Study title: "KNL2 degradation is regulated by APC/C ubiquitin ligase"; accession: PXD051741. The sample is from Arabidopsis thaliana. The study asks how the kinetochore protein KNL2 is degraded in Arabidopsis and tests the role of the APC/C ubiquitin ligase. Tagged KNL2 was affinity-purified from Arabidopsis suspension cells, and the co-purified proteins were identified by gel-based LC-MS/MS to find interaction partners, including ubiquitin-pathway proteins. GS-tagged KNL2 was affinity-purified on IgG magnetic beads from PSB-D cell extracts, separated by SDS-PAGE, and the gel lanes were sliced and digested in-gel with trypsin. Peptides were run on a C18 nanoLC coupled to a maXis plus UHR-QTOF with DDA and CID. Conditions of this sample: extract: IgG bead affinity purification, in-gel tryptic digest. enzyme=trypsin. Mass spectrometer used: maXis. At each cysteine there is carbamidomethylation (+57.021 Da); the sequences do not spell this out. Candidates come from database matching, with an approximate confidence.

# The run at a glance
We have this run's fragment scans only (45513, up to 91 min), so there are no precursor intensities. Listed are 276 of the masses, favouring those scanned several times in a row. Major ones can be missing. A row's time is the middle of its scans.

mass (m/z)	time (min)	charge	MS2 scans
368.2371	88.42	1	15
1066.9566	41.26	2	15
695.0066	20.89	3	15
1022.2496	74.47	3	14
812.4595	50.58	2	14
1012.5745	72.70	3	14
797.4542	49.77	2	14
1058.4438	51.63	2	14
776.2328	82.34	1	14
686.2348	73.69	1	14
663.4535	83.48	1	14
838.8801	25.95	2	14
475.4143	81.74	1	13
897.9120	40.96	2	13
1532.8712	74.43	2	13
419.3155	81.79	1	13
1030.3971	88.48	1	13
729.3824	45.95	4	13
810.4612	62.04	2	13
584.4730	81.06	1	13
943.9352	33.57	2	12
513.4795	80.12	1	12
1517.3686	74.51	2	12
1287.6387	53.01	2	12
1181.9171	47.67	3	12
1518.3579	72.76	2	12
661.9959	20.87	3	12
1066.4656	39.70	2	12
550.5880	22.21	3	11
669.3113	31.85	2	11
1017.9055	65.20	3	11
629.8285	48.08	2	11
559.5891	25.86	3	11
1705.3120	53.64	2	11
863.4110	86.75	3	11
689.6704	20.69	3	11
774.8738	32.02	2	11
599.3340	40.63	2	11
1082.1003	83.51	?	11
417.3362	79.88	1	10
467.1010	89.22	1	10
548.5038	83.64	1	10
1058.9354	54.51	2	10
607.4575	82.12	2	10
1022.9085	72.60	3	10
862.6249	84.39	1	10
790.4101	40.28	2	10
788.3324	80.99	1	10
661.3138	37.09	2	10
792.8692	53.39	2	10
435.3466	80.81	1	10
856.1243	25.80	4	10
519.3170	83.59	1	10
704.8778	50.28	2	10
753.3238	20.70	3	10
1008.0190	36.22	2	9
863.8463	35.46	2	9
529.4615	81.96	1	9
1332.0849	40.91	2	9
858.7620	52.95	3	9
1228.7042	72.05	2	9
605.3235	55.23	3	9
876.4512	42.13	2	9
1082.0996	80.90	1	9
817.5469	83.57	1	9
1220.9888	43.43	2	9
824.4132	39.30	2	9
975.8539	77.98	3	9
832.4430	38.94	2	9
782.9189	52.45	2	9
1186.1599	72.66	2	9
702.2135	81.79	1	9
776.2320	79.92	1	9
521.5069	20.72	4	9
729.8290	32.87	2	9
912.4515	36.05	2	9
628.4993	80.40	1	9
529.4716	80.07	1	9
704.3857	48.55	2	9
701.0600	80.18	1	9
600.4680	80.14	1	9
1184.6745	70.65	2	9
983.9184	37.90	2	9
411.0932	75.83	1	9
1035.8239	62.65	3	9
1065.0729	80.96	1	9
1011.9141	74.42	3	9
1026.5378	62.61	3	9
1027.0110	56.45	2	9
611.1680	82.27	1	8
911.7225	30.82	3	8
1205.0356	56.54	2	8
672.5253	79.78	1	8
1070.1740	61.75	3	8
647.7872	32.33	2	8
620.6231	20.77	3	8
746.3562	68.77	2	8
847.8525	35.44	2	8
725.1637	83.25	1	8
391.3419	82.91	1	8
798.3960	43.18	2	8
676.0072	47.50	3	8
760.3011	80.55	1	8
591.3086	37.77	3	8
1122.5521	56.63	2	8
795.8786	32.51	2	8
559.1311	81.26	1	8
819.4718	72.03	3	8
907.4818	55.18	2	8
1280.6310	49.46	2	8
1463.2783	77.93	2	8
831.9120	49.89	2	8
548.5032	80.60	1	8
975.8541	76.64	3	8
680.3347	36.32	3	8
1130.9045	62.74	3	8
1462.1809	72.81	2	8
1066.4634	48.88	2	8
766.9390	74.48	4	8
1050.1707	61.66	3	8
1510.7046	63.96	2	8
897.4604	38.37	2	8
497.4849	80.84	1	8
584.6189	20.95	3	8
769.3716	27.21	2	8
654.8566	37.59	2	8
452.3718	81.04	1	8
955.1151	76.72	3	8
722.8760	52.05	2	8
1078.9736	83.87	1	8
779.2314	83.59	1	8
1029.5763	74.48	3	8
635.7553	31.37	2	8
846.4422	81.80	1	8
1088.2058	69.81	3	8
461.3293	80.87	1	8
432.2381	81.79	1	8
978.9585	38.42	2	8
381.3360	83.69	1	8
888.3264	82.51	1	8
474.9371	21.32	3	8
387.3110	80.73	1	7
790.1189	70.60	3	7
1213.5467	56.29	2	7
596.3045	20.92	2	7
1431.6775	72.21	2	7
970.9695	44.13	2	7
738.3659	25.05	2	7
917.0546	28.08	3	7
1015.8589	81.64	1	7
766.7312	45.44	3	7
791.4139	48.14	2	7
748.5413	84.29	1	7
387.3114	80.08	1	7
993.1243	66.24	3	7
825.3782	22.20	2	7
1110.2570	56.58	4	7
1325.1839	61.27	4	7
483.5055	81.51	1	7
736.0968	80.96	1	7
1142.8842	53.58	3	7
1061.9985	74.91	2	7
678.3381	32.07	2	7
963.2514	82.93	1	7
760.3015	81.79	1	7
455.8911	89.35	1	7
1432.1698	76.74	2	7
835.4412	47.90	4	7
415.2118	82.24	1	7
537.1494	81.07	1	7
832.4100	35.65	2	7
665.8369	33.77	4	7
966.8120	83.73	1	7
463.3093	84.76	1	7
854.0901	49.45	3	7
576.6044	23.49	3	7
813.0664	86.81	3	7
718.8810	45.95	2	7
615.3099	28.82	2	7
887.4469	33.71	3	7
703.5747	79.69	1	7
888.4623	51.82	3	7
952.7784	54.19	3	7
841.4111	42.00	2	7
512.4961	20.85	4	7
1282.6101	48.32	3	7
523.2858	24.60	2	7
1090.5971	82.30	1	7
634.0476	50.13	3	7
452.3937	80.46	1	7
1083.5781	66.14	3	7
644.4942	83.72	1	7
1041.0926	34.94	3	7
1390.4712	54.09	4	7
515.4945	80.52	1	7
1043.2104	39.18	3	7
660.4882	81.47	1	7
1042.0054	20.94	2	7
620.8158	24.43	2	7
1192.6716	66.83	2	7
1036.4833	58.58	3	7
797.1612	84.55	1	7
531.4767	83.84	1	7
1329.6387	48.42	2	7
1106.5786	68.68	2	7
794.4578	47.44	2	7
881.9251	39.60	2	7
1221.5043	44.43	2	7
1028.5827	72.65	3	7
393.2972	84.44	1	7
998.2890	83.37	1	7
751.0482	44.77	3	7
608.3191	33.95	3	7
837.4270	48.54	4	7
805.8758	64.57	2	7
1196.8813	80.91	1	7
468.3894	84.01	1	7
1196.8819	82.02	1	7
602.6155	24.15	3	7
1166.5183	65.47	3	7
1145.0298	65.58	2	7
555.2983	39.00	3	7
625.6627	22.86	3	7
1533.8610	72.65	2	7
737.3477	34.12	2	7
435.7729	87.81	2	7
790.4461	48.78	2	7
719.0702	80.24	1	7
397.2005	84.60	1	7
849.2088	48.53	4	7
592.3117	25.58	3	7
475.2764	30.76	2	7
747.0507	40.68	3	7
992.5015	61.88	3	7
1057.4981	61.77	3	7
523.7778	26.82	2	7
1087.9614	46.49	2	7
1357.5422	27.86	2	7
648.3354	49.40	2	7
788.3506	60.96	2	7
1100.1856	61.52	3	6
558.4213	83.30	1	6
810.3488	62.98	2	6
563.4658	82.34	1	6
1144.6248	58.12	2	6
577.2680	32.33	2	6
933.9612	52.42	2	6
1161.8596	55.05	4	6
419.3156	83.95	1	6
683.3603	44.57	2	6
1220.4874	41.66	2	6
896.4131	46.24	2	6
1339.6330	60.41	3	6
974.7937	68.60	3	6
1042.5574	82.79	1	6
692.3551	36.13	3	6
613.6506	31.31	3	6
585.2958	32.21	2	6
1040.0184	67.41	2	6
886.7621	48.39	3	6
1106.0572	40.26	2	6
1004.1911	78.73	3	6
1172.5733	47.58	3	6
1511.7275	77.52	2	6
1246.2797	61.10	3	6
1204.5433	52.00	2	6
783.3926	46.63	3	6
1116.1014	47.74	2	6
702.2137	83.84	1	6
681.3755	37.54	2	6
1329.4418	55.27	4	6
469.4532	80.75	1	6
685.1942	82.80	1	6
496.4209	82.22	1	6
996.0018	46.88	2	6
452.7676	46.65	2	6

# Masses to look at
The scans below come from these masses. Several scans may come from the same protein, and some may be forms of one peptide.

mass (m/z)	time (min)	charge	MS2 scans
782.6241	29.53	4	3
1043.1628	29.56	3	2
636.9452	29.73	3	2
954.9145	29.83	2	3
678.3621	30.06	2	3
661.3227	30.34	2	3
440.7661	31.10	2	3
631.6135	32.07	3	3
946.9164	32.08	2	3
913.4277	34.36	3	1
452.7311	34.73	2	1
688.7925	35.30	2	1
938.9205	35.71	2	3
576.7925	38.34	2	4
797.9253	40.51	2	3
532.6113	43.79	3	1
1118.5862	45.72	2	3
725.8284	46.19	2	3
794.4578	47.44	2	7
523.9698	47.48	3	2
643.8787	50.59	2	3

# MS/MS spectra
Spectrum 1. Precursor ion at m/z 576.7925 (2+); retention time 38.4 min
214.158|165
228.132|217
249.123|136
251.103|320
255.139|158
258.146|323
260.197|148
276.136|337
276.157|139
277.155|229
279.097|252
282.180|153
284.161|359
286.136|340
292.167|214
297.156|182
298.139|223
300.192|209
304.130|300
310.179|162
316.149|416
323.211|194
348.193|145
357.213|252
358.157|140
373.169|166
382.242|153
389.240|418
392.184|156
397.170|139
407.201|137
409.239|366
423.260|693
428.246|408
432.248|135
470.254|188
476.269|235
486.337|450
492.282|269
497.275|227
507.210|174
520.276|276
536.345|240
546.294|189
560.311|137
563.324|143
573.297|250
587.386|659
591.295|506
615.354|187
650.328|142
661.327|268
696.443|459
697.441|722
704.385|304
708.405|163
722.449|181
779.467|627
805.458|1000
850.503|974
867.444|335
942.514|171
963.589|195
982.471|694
Putative peptide: AVDYLN(deam)SLEK
Conf.: 99%
From: Phosphoenolpyruvate carboxykinase (ATP) 1 (PCK1, Q9T074)
Peak annotations: a3 258.146, y2 276.157, b3 286.136, y3 389.240, y4 476.269, y5-H2O 573.297, y5 591.295, y6 704.385, y7 867.444, y8 982.471

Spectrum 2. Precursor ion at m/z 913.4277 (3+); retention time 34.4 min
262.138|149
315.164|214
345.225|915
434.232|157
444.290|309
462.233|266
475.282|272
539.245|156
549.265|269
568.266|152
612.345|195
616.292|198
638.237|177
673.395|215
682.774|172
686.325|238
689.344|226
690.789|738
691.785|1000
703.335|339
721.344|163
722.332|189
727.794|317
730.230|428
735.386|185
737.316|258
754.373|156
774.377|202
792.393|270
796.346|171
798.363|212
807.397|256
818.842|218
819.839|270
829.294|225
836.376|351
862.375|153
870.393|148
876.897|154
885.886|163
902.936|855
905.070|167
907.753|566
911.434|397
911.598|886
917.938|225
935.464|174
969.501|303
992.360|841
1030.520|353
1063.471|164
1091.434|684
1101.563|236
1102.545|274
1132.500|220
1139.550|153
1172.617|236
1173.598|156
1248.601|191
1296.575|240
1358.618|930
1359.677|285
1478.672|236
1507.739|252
Putative peptide: GSGVCHDDSGPTVNATTIDELHSLQK
Conf.: 90%
From: Phosphoenolpyruvate carboxykinase (ATP) 1 (PCK1, Q9T074)
Peak annotations: y4 475.282, y5 612.345, b15^2 727.794, y13^2 735.386, b17-H2O^2 819.839, precursor-NH3^3 907.753, y8 969.501, b22^2 1132.500, y21^2 1139.550, b25^2 1296.575

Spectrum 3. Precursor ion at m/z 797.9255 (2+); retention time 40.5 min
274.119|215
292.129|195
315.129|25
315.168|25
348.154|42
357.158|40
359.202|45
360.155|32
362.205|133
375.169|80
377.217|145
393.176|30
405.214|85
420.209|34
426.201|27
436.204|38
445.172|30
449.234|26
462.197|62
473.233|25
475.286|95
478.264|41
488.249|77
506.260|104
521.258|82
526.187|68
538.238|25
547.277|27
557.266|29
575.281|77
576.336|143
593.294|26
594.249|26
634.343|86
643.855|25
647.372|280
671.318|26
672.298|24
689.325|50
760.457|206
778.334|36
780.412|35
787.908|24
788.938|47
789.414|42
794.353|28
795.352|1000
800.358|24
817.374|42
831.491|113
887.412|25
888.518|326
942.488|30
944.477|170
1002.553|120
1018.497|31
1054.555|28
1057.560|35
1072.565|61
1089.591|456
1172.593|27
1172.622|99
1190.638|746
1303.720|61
Putative peptide: GSFITSNGALATLSGAK
Conf.: 99%
From: Phosphoenolpyruvate carboxykinase (ATP) 1 (PCK1, Q9T074)
Peak annotations: b3-H2O 274.119, b3 292.129, internal TSNG 360.155, y4 362.205, a4 377.217, b4 405.214, y5 475.286, a5 478.264, b5-H2O 488.249, b5 506.260, b6-H2O 575.281, y6 576.336, b6 593.294, y14-NH3^2 643.855, y7 647.372, b7-H2O 689.325, y8 760.457, precursor-NH3^2 789.414, y9 831.491, y10 888.518, y11 1002.553, y12-NH3 1072.565, y12 1089.591, y13-H2O 1172.622, y13 1190.638, y14 1303.720

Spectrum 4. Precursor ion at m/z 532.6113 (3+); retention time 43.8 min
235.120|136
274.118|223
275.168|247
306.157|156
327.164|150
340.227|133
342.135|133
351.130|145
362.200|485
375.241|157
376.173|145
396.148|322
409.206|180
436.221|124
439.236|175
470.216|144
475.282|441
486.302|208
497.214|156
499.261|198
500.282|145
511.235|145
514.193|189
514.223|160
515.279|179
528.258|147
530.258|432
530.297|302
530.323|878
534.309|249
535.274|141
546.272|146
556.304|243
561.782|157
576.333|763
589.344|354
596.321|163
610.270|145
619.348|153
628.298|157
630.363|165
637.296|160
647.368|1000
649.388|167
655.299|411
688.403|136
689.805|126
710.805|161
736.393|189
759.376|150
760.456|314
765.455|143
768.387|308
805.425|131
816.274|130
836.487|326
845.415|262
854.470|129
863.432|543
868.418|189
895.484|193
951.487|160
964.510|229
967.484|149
Against scan 3, the neutral mass is about 0.98 Da heavier. Recurring here: scan 3's y4, y5, y6, y7 and y8.
Putative peptide: GSFITSN(deam)GALATLSGAK
Conf.: 85%
From: Phosphoenolpyruvate carboxykinase (ATP) 1 (PCK1, Q9T074)
Peak annotations: b3-H2O 274.118, y3 275.168, y4 362.200, y5 475.282, y6 576.333, y13^2 596.321, y7 647.368, y8 760.456

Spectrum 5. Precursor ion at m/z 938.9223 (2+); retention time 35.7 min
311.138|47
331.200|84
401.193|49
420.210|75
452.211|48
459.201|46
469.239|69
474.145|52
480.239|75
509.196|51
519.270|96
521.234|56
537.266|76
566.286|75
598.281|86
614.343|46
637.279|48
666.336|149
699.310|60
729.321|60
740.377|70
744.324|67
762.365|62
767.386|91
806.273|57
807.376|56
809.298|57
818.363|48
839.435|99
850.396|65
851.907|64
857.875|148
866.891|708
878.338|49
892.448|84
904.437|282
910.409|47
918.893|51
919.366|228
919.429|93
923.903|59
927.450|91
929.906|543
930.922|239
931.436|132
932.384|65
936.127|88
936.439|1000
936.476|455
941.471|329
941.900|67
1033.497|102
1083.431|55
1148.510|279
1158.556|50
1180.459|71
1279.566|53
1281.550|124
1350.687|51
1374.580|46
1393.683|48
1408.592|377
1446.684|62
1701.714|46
Putative peptide: GSPNIEMDEHTFMVNR
Conf.: 99%
From: Phosphoenolpyruvate carboxykinase (ATP) 1 (PCK1, Q9T074)
Peak annotations: b5-NH3 452.211, b5 469.239, y4 519.270, b6 598.281, y5 666.336, b7 729.321, y6 767.386, y13^2 818.363, y14-H2O^2 857.875, y14^2 866.891, y7 904.437, y15^2 910.409, precursor-H2O^2 929.906, y9 1148.510, y11 1408.592

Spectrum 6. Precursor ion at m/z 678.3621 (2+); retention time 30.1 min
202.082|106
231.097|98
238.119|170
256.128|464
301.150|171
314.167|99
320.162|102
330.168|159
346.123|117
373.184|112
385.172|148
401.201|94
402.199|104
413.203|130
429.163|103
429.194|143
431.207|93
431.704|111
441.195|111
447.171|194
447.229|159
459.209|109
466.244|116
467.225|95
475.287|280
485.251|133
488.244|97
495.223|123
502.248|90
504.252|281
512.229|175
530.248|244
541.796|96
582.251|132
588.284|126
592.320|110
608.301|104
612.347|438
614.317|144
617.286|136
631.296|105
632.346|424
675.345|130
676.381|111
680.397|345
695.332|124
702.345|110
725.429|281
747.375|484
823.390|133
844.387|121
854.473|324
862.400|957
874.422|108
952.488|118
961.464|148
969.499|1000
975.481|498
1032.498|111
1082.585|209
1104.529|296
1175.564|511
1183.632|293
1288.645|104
Compared with scan 2, this peptide measures about 1382.55 Da lighter. Recurring here: that scan's y4, y5 and y8.
Putative peptide: ATTIDELHSLQK
Conf.: 99%
From: Phosphoenolpyruvate carboxykinase (ATP) 1 (PCK1, Q9T074)
Peak annotations: b3-H2O 256.128, internal TID 330.168, internal TIDE 459.209, internal HSLQ 466.244, internal ELHS 467.225, y4 475.287, y8^2 485.251, internal DELH 495.223, b5 502.248, y9^2 541.796, y10^2 592.320, y5 612.347, b6 631.296, y6 725.429, y7 854.473, y8 969.499, y9 1082.585, y10 1183.632

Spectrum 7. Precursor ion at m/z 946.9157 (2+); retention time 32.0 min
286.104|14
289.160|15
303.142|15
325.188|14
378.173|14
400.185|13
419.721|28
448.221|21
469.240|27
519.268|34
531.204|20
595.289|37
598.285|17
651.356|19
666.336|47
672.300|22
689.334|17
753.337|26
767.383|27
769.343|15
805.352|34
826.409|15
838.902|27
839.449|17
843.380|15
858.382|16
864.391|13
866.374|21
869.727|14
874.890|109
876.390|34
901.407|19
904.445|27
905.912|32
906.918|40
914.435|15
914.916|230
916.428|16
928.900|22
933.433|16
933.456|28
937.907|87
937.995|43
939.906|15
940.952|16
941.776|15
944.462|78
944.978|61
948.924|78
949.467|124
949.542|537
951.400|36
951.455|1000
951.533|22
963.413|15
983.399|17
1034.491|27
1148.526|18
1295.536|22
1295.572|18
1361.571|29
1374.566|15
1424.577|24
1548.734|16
Against scan 5, this peptide measures about 15.99 Da heavier. Recurring here: scan 5's b5, b6, y4, y5, y6, y7 and y9. Shifted by that mass, divided by the ion's charge: that scan's y11 to 1424.577, y14^2 to 874.890.
Putative peptide: GSPNIEM(ox)DEHTFMVNR
Conf.: 90%
From: Phosphoenolpyruvate carboxykinase (ATP) 1 (PCK1, Q9T074)
Peak annotations: y2 289.160, b5 469.240, y4 519.268, b6 598.285, y5 666.336, y6 767.383, y12^2 769.343, y14-NH3^2 866.374, y14^2 874.890, y7 904.445, precursor-CH4SO^2 914.916, precursor-H2O^2 937.907, y9 1148.526, y10 1295.536, b12 1374.566, y11 1424.577

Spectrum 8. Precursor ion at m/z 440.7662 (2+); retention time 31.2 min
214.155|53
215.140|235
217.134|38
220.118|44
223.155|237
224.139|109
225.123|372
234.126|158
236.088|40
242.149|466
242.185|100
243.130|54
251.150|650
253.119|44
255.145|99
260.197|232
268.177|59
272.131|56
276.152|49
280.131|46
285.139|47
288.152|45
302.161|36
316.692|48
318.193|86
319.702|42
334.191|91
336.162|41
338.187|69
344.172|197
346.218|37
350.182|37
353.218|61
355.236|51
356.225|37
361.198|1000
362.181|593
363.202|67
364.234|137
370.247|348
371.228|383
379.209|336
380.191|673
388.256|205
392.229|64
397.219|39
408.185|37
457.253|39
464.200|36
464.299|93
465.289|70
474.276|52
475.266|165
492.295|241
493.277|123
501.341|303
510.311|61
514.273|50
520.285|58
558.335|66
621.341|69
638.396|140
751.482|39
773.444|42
Putative peptide: ELHLQIK
Conf.: 95%
From: Kinesin-like protein KIN-12F (KIN12F, F4JDI6)
Peak annotations: a2 215.140, b2-H2O 225.123, y2-H2O 242.185, b2 243.130, y2 260.197, b5-H2O^2 302.161, y5^2 319.702, internal LQI 355.236, b3-H2O 362.181, internal LHL 364.234, y3-H2O 370.247, y3-NH3 371.228, internal HLQ 379.209, b3 380.191, y3 388.256, b4-H2O 475.266, internal LHLQ 492.295, b4 493.277, y4 501.341, b5 621.341, y5 638.396, y6 751.482

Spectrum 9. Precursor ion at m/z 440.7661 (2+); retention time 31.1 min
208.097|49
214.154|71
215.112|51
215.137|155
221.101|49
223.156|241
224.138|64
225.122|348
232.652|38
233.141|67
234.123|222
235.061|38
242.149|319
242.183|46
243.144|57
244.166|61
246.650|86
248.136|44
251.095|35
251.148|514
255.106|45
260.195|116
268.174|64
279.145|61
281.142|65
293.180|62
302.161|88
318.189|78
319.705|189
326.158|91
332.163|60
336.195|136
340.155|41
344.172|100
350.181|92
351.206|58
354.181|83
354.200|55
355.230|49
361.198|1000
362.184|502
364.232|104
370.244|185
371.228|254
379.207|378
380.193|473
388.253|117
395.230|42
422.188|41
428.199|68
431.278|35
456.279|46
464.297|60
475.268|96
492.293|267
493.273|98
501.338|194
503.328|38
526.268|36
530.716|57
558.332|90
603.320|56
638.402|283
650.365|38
Same precursor as scan 8 and at about the same time. The peaks in common include that scan's b3, b4, y2, y3, y4, y5 and y5^2.
Putative peptide: ELHLQIK
Conf.: 80%
From: Kinesin-like protein KIN-12F (KIN12F, F4JDI6), if the peptide is right
Peak annotations: a2 215.137, b2-H2O 225.122, y2 260.195, b5-H2O^2 302.161, y5^2 319.705, internal LQI 355.230, b3-H2O 362.184, internal LHL 364.232, y3-H2O 370.244, y3-NH3 371.228, internal HLQ 379.207, b3 380.193, y3 388.253, b4-H2O 475.268, internal LHLQ 492.293, b4 493.273, y4 501.338, b5-H2O 603.320, y5 638.402

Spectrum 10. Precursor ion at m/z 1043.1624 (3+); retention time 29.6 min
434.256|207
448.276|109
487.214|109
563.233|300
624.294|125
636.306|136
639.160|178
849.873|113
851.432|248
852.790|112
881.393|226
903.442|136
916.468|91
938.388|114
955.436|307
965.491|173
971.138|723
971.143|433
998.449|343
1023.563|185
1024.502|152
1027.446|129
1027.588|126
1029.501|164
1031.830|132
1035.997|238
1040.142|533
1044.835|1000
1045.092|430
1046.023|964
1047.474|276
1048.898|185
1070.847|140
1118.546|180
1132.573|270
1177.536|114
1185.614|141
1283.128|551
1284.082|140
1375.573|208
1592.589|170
Putative peptide: TDGSTTPAYAHGQHHSIFSPATGAVSDSSLK
Conf.: 60%
From: Phosphoenolpyruvate carboxykinase (ATP) 1 (PCK1, Q9T074), if the peptide is right
Peak annotations: y4 434.256, b6 563.233, y6 636.306, b17^2 881.393, y29^3 971.138, b19^2 998.449, y12 1132.573, y25^2 1283.128

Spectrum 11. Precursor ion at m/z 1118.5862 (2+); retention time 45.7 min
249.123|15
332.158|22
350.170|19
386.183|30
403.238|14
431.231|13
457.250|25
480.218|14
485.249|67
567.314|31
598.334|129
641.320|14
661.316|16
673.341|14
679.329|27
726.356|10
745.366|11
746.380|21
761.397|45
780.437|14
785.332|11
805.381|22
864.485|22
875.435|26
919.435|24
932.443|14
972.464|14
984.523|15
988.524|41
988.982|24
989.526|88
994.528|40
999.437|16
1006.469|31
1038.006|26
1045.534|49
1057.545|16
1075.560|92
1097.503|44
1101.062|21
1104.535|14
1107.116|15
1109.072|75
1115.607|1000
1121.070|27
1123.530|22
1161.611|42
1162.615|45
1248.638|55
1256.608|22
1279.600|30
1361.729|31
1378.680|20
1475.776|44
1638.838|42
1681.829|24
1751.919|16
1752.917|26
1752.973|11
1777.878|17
Putative peptide: FTHVLYNLSPAELYEQAIK
Conf.: 99%
From: Phosphoenolpyruvate carboxykinase (ATP) 1 (PCK1, Q9T074)
Peak annotations: b2 249.123, b3 386.183, b4 485.249, b5 598.334, b6 761.397, y7 864.485, b7 875.435, b8 988.524, b17^2 988.982, y17^2 994.528, b18^2 1045.534, b9-H2O 1057.545, b9 1075.560, y10 1161.611, y10 M+1 1162.615, y11 1248.638, y12 1361.729, y13 1475.776, y14 1638.838, y15 1751.919, y15 M+1 1752.917, b15 1777.878

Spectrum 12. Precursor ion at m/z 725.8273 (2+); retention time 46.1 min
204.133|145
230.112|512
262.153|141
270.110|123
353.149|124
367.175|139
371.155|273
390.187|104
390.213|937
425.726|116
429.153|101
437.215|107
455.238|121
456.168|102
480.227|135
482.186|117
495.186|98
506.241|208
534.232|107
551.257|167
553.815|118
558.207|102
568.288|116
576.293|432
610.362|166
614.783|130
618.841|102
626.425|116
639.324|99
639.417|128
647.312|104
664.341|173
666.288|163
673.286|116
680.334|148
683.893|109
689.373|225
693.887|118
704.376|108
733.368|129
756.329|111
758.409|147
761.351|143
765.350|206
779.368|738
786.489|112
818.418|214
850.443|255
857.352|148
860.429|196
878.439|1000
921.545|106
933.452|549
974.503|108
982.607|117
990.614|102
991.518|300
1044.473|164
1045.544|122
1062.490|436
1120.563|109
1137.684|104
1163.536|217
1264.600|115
Putative peptide: DATTEDELWWGK
Conf.: 99%
From: Phosphoenolpyruvate carboxykinase (ATP) 1 (PCK1, Q9T074)
Peak annotations: y2 204.133, b3-H2O 270.110, b4-H2O 371.155, y3 390.213, y4 576.293, y5 689.373, y6 818.418, b8-H2O 857.352, y7 933.452, y8-H2O 1044.473, y8 1062.490, y9 1163.536

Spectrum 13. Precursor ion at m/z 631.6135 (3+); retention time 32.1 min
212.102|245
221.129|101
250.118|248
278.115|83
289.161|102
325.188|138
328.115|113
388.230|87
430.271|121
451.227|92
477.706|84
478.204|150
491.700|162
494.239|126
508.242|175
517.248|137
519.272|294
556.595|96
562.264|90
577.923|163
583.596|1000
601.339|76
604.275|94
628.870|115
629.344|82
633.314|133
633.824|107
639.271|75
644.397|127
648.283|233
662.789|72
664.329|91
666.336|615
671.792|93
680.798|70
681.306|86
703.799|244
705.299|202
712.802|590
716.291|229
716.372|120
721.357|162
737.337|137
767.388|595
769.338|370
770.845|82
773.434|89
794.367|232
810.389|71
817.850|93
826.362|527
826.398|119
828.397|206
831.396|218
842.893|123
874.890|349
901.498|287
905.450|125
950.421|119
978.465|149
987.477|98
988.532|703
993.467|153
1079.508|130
The same neutral mass as scan 7, at another charge and at about the same time. Recurring here: scan 7's y2, y4, y5, y6, y12^2 and y14^2.
Putative peptide: GSPNIEM(ox)DEHTFMVNR
Conf.: 99%
From: Phosphoenolpyruvate carboxykinase (ATP) 1 (PCK1, Q9T074)
Peak annotations: y2 289.161, internal PNI 325.188, y3 388.230, b5-H2O 451.227, y8-H2O^2 508.242, y8^2 517.248, y4 519.272, y14^3 583.596, y10-H2O^2 639.271, y10^2 648.283, y5 666.336, y11-CH4SO^2 680.798, y11-H2O^2 703.799, y11^2 712.802, internal PNIEM(ox)D 716.291, y6 767.388, y12^2 769.338, y13-CH4SO^2 794.367, y13-NH3^2 817.850, y13^2 826.362, y14-CH4SO^2 842.893, y14^2 874.890

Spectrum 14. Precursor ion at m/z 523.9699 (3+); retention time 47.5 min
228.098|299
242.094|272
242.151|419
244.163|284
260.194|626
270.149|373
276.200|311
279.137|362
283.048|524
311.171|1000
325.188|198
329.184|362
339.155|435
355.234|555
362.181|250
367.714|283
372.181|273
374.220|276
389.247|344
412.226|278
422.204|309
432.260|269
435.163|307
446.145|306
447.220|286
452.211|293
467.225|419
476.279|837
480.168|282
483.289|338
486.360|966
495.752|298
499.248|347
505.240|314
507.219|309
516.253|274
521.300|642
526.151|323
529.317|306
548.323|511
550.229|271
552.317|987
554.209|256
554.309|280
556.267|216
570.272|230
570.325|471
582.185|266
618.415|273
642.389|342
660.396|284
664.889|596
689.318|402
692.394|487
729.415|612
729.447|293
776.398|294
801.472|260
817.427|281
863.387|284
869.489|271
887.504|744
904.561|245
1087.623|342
Putative peptide: no reliable match

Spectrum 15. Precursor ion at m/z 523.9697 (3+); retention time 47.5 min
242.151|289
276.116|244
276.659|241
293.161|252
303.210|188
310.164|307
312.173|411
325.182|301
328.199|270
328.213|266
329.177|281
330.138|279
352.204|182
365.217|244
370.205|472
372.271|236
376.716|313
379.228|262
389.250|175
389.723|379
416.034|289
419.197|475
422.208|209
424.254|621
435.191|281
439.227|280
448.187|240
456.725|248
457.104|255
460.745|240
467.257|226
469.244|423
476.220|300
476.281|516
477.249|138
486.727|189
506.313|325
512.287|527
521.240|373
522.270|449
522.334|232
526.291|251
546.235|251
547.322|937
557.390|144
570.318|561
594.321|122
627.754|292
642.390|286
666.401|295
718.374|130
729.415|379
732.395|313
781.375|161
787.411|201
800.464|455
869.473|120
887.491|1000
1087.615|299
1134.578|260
Putative peptide: IQLQSISAS(-h2o)LASLTR
Conf.: 70%
From: Phosphoenolpyruvate carboxykinase (ATP) 1 (PCK1, Q9T074), if the peptide is right
Peak annotations: b2 242.151, y7^2 365.217, y3 389.250, y4 476.281, y5 547.322, b5 570.318, y6-H2O 642.390, y7 729.415, y8 800.464, y9-H2O 869.473, y9 887.491, y11 1087.615

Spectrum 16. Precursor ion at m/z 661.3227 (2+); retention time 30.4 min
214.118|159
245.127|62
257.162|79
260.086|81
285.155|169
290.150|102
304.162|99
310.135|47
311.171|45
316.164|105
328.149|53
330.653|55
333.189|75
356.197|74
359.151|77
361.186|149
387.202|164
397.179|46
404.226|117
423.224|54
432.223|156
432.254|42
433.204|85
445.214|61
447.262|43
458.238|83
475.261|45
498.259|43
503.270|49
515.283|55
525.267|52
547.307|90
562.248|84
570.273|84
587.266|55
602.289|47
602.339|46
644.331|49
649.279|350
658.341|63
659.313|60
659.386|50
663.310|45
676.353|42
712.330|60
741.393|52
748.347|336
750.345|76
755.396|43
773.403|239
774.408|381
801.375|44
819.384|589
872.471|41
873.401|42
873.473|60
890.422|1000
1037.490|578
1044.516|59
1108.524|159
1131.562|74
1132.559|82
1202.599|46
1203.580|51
Putative peptide: AAAAFAAVSEEER
Conf.: 99%
From: Phosphoenolpyruvate carboxykinase (ATP) 1 (PCK1, Q9T074)
Peak annotations: b3 214.118, a4 257.162, b4 285.155, internal AAF 290.150, y2 304.162, internal AAAF 361.186, a5 404.226, b5 432.223, y3 433.204, y4 562.248, y5 649.279, y6 748.347, y7-H2O 801.375, y7 819.384, y8-NH3 873.401, y8 890.422, y9 1037.490, y10 1108.524

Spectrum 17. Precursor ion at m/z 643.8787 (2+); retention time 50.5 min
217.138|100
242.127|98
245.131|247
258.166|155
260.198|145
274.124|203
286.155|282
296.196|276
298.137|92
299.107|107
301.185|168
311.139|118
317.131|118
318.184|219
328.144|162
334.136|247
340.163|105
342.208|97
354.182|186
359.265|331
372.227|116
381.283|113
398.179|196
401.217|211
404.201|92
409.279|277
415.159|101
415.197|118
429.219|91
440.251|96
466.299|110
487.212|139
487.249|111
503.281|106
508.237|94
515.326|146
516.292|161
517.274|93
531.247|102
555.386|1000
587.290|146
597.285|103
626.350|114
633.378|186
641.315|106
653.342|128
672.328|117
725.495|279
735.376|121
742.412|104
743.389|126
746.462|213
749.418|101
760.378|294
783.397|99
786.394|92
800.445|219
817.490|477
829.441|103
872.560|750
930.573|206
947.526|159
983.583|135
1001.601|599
Putative peptide: VWEFGIPVVIK
Conf.: 99%
From: Pre-mRNA-processing factor 17 (Q9XIJ3)
Peak annotations: y2 260.198, b2 286.155, internal PVV 296.196, internal FGI 318.184, internal EFG 334.136, y3 359.265, internal IPVV 409.279, b3 415.197, y5 555.386, y7 725.495, y8 872.560, y9-H2O 983.583, y9 1001.601

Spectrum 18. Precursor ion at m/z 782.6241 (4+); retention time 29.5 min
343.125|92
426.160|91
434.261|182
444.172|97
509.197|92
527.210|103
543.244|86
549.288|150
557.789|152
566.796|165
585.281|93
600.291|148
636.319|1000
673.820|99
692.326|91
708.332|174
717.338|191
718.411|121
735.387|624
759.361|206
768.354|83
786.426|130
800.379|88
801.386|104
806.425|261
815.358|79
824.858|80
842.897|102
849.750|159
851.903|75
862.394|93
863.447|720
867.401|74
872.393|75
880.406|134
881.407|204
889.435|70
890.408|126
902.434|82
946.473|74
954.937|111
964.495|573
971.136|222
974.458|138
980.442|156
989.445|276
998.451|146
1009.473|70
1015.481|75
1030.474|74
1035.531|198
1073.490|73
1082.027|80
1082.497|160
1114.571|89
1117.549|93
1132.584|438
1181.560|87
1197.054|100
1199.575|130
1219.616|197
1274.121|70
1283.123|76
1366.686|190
Putative peptide: TDGSTTPAYAHGQHHSIFSPATGAVSDSSLK
Conf.: 99%
From: Phosphoenolpyruvate carboxykinase (ATP) 1 (PCK1, Q9T074)
Peak annotations: b4-H2O 343.125, y4 434.261, b5-H2O 444.172, y5 549.288, y12-H2O^2 557.789, y12^2 566.796, y6 636.319, y7 735.387, y8 806.425, b16^2 824.858, y9 863.447, b17-H2O^2 872.393, b17^2 881.407, y26^3 889.435, b18^2 954.937, y10 964.495, y29^3 971.136, b19-H2O^2 989.445, b19^2 998.451, y30^3 1009.473, y11 1035.531, b21-H2O^2 1073.490, y21^2 1082.027, b21^2 1082.497, y12-H2O 1114.571, y22^2 1117.549, y12 1132.584, b24^2 1197.054, y13 1219.616, y25-H2O^2 1274.121, y25^2 1283.123, y14 1366.686

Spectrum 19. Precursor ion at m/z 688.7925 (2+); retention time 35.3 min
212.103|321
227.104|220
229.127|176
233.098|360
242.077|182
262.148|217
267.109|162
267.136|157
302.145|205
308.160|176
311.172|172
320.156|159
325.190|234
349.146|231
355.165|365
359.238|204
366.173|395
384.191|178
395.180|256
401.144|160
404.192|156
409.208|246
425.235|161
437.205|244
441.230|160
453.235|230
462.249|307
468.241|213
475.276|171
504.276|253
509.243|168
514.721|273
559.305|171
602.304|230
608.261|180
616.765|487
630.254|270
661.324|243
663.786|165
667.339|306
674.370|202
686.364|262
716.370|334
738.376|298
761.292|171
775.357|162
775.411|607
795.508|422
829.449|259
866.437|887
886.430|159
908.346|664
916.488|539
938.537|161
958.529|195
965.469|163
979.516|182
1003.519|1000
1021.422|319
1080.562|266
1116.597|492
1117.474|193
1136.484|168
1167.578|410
Putative peptide: GSPNIEMDEHTF
Conf.: 75%
From: Phosphoenolpyruvate carboxykinase (ATP) 1 (PCK1, Q9T074), if the peptide is right
Peak annotations: y2 267.136, y3 404.192, y10-NH3^2 608.261, y10^2 616.765, y5-H2O 630.254, y6-H2O 761.292, y7 908.346, y8 1021.422, y9-H2O 1117.474

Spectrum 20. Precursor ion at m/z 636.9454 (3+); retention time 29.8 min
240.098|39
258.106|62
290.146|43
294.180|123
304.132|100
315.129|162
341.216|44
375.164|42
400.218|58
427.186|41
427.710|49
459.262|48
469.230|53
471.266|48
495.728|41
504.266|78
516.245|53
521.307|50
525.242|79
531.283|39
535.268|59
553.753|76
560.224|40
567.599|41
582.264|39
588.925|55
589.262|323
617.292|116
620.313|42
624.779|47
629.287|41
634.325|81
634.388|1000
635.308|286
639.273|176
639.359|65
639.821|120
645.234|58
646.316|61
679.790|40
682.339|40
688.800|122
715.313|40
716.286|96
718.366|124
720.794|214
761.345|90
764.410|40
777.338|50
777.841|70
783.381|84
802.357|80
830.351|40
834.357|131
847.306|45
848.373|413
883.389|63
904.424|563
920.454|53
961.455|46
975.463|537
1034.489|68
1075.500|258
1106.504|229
Compared with scan 13, the neutral mass is about 16.00 Da heavier. Moved by the same mass, divided by the ion's charge: that scan's y4 to 535.268, y5 to 682.339, y6 to 783.381, y8^2 to 525.242, y11^2 to 720.794.
Putative peptide: GSPNIEM(ox)DEHTFM(ox)VNR
Conf.: 90%
From: Phosphoenolpyruvate carboxykinase (ATP) 1 (PCK1, Q9T074)
Peak annotations: y4-CH4SO 471.266, y8-H2O^2 516.245, y8^2 525.242, y4 535.268, y14^3 588.925, y5 682.339, y11-CH4SO^2 688.800, y11^2 720.794, y12^2 777.338, y12^2 M+1 777.841, y6 783.381, y13-CH4SO^2 802.357, y13^2 834.357, y7 920.454

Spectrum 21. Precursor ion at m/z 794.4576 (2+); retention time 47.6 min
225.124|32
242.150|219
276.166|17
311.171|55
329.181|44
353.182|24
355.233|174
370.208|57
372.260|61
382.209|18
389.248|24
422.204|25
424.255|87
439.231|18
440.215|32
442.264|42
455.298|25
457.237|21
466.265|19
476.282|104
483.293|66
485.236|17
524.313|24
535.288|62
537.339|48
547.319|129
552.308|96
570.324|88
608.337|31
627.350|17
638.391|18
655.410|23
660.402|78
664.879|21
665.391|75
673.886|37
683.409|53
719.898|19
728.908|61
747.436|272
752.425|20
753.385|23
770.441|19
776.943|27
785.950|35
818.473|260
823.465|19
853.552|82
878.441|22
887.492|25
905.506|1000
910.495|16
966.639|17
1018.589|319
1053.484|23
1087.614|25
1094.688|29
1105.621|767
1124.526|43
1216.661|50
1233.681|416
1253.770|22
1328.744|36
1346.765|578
Putative peptide: IQLQSISASLASLTR
Conf.: 99%
From: Phosphoenolpyruvate carboxykinase (ATP) 1 (PCK1, Q9T074)
Peak annotations: b2-NH3 225.124, b2 242.150, y2 276.166, internal LQS-H2O 311.171, internal LQS 329.181, b3 355.233, internal QLQ 370.208, y3 389.248, internal LQSI 442.264, a4 455.298, internal QLQS 457.237, b4-NH3 466.265, y4 476.282, b4 483.293, y5 547.319, b5-H2O 552.308, b5 570.324, y12-H2O^2 608.337, a6 655.410, y6 660.402, y13-H2O^2 664.879, b6-H2O 665.391, y13^2 673.886, b6 683.409, y14-H2O^2 728.908, y7 747.436, b7-H2O 752.425, b7 770.441, precursor-NH3^2 785.950, y8 818.473, b8-H2O 823.465, y9-H2O 887.492, y9 905.506, b9-H2O 910.495, y10 1018.589, y11-H2O 1087.614, y11 1105.621, y12-NH3 1216.661, y12 1233.681, y13-H2O 1328.744, y13 1346.765

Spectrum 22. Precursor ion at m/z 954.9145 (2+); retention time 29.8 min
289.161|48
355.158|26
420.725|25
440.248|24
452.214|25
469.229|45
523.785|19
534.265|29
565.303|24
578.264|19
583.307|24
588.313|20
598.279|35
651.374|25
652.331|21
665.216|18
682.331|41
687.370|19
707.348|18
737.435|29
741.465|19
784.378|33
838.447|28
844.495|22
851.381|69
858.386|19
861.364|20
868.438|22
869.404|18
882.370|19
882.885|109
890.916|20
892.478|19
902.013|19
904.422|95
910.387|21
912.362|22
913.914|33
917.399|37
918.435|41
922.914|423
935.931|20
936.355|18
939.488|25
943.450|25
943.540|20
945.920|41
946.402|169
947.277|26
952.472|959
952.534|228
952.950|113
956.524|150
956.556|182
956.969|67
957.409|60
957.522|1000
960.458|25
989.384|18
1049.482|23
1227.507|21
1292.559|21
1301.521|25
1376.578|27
Compared with scan 13, the neutral mass is about 16.00 Da heavier. The peaks in common include that scan's y2. Shifted by that mass, divided by the ion's charge: that scan's y5 to 682.331, y14^2 to 882.885.
Putative peptide: GSPNIEM(ox)DEHTFM(ox)VNR
Conf.: 90%
From: Phosphoenolpyruvate carboxykinase (ATP) 1 (PCK1, Q9T074)
Peak annotations: y2 289.161, b5-NH3 452.214, b6 598.279, y5 682.331, y14^2 882.885, y15-H2O^2 917.399, precursor-CH4SO^2 922.914, precursor-NH3^2 946.402, b9 989.384, y8 1049.482, y11-CH4SO 1376.578

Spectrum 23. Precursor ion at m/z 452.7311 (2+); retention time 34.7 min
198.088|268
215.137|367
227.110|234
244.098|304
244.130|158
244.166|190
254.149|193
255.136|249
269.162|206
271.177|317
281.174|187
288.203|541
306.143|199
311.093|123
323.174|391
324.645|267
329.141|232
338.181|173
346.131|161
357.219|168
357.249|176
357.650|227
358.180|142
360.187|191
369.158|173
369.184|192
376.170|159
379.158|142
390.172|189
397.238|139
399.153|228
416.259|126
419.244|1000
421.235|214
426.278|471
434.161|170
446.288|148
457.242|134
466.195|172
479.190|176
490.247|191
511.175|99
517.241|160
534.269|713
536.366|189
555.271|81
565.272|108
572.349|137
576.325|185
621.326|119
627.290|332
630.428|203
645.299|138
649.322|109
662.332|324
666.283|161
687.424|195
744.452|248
Putative peptide: ELQDMLR
Conf.: 75%
From: WD40 repeat-containing protein HOS15 (HOS15, Q9FN19), if the peptide is right
Peak annotations: a2 215.137, y2-NH3 271.177, y2 288.203, y3 419.244, y4-NH3 517.241, y4 534.269, y5-NH3 645.299, y5 662.332

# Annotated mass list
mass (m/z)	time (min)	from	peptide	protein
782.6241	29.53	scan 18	TDGSTTPAYAHGQHHSIFSPATGAVSDSSLK	PCK1
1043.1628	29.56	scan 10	TDGSTTPAYAHGQHHSIFSPATGAVSDSSLK (uncertain)	PCK1, if the peptide is right
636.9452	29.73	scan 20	GSPNIEM(ox)DEHTFM(ox)VNR	PCK1
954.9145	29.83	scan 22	GSPNIEM(ox)DEHTFM(ox)VNR	PCK1
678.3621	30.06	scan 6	ATTIDELHSLQK	PCK1
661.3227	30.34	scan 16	AAAAFAAVSEEER	PCK1
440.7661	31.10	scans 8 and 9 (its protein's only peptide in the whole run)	ELHLQIK	KIN12F (rests on one peptide)
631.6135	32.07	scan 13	GSPNIEM(ox)DEHTFMVNR	PCK1
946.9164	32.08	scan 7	GSPNIEM(ox)DEHTFMVNR	PCK1
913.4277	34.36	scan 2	GSGVCHDDSGPTVNATTIDELHSLQK	PCK1
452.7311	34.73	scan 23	ELQDMLR (uncertain)	HOS15, if the peptide is right
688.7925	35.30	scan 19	GSPNIEMDEHTF (uncertain)	PCK1, if the peptide is right
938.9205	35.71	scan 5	GSPNIEMDEHTFMVNR	PCK1
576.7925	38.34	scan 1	AVDYLN(deam)SLEK	PCK1
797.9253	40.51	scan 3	GSFITSNGALATLSGAK	PCK1
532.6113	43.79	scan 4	GSFITSN(deam)GALATLSGAK	PCK1
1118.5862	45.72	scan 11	FTHVLYNLSPAELYEQAIK	PCK1
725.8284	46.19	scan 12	DATTEDELWWGK	PCK1
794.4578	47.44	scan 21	IQLQSISASLASLTR	PCK1
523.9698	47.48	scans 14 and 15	IQLQSISAS(-h2o)LASLTR (uncertain)	PCK1, if the peptide is right
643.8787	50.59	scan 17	VWEFGIPVVIK	Pre-mRNA-processing factor 17 (Q9XIJ3)

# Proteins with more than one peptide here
- Scans 1, 2, 3, 4, 5, 6, 7, 11, 12, 13, 16, 18, 20, 21 and 22: 10 peptides of Phosphoenolpyruvate carboxykinase (ATP) 1 (PCK1, Q9T074). These scans cover residues 34-59, 72-84, 87-101, 117-166, 170-186, 199-226 and 229-238 of its 671 residues. Scans 10, 15 and 19 may belong here too.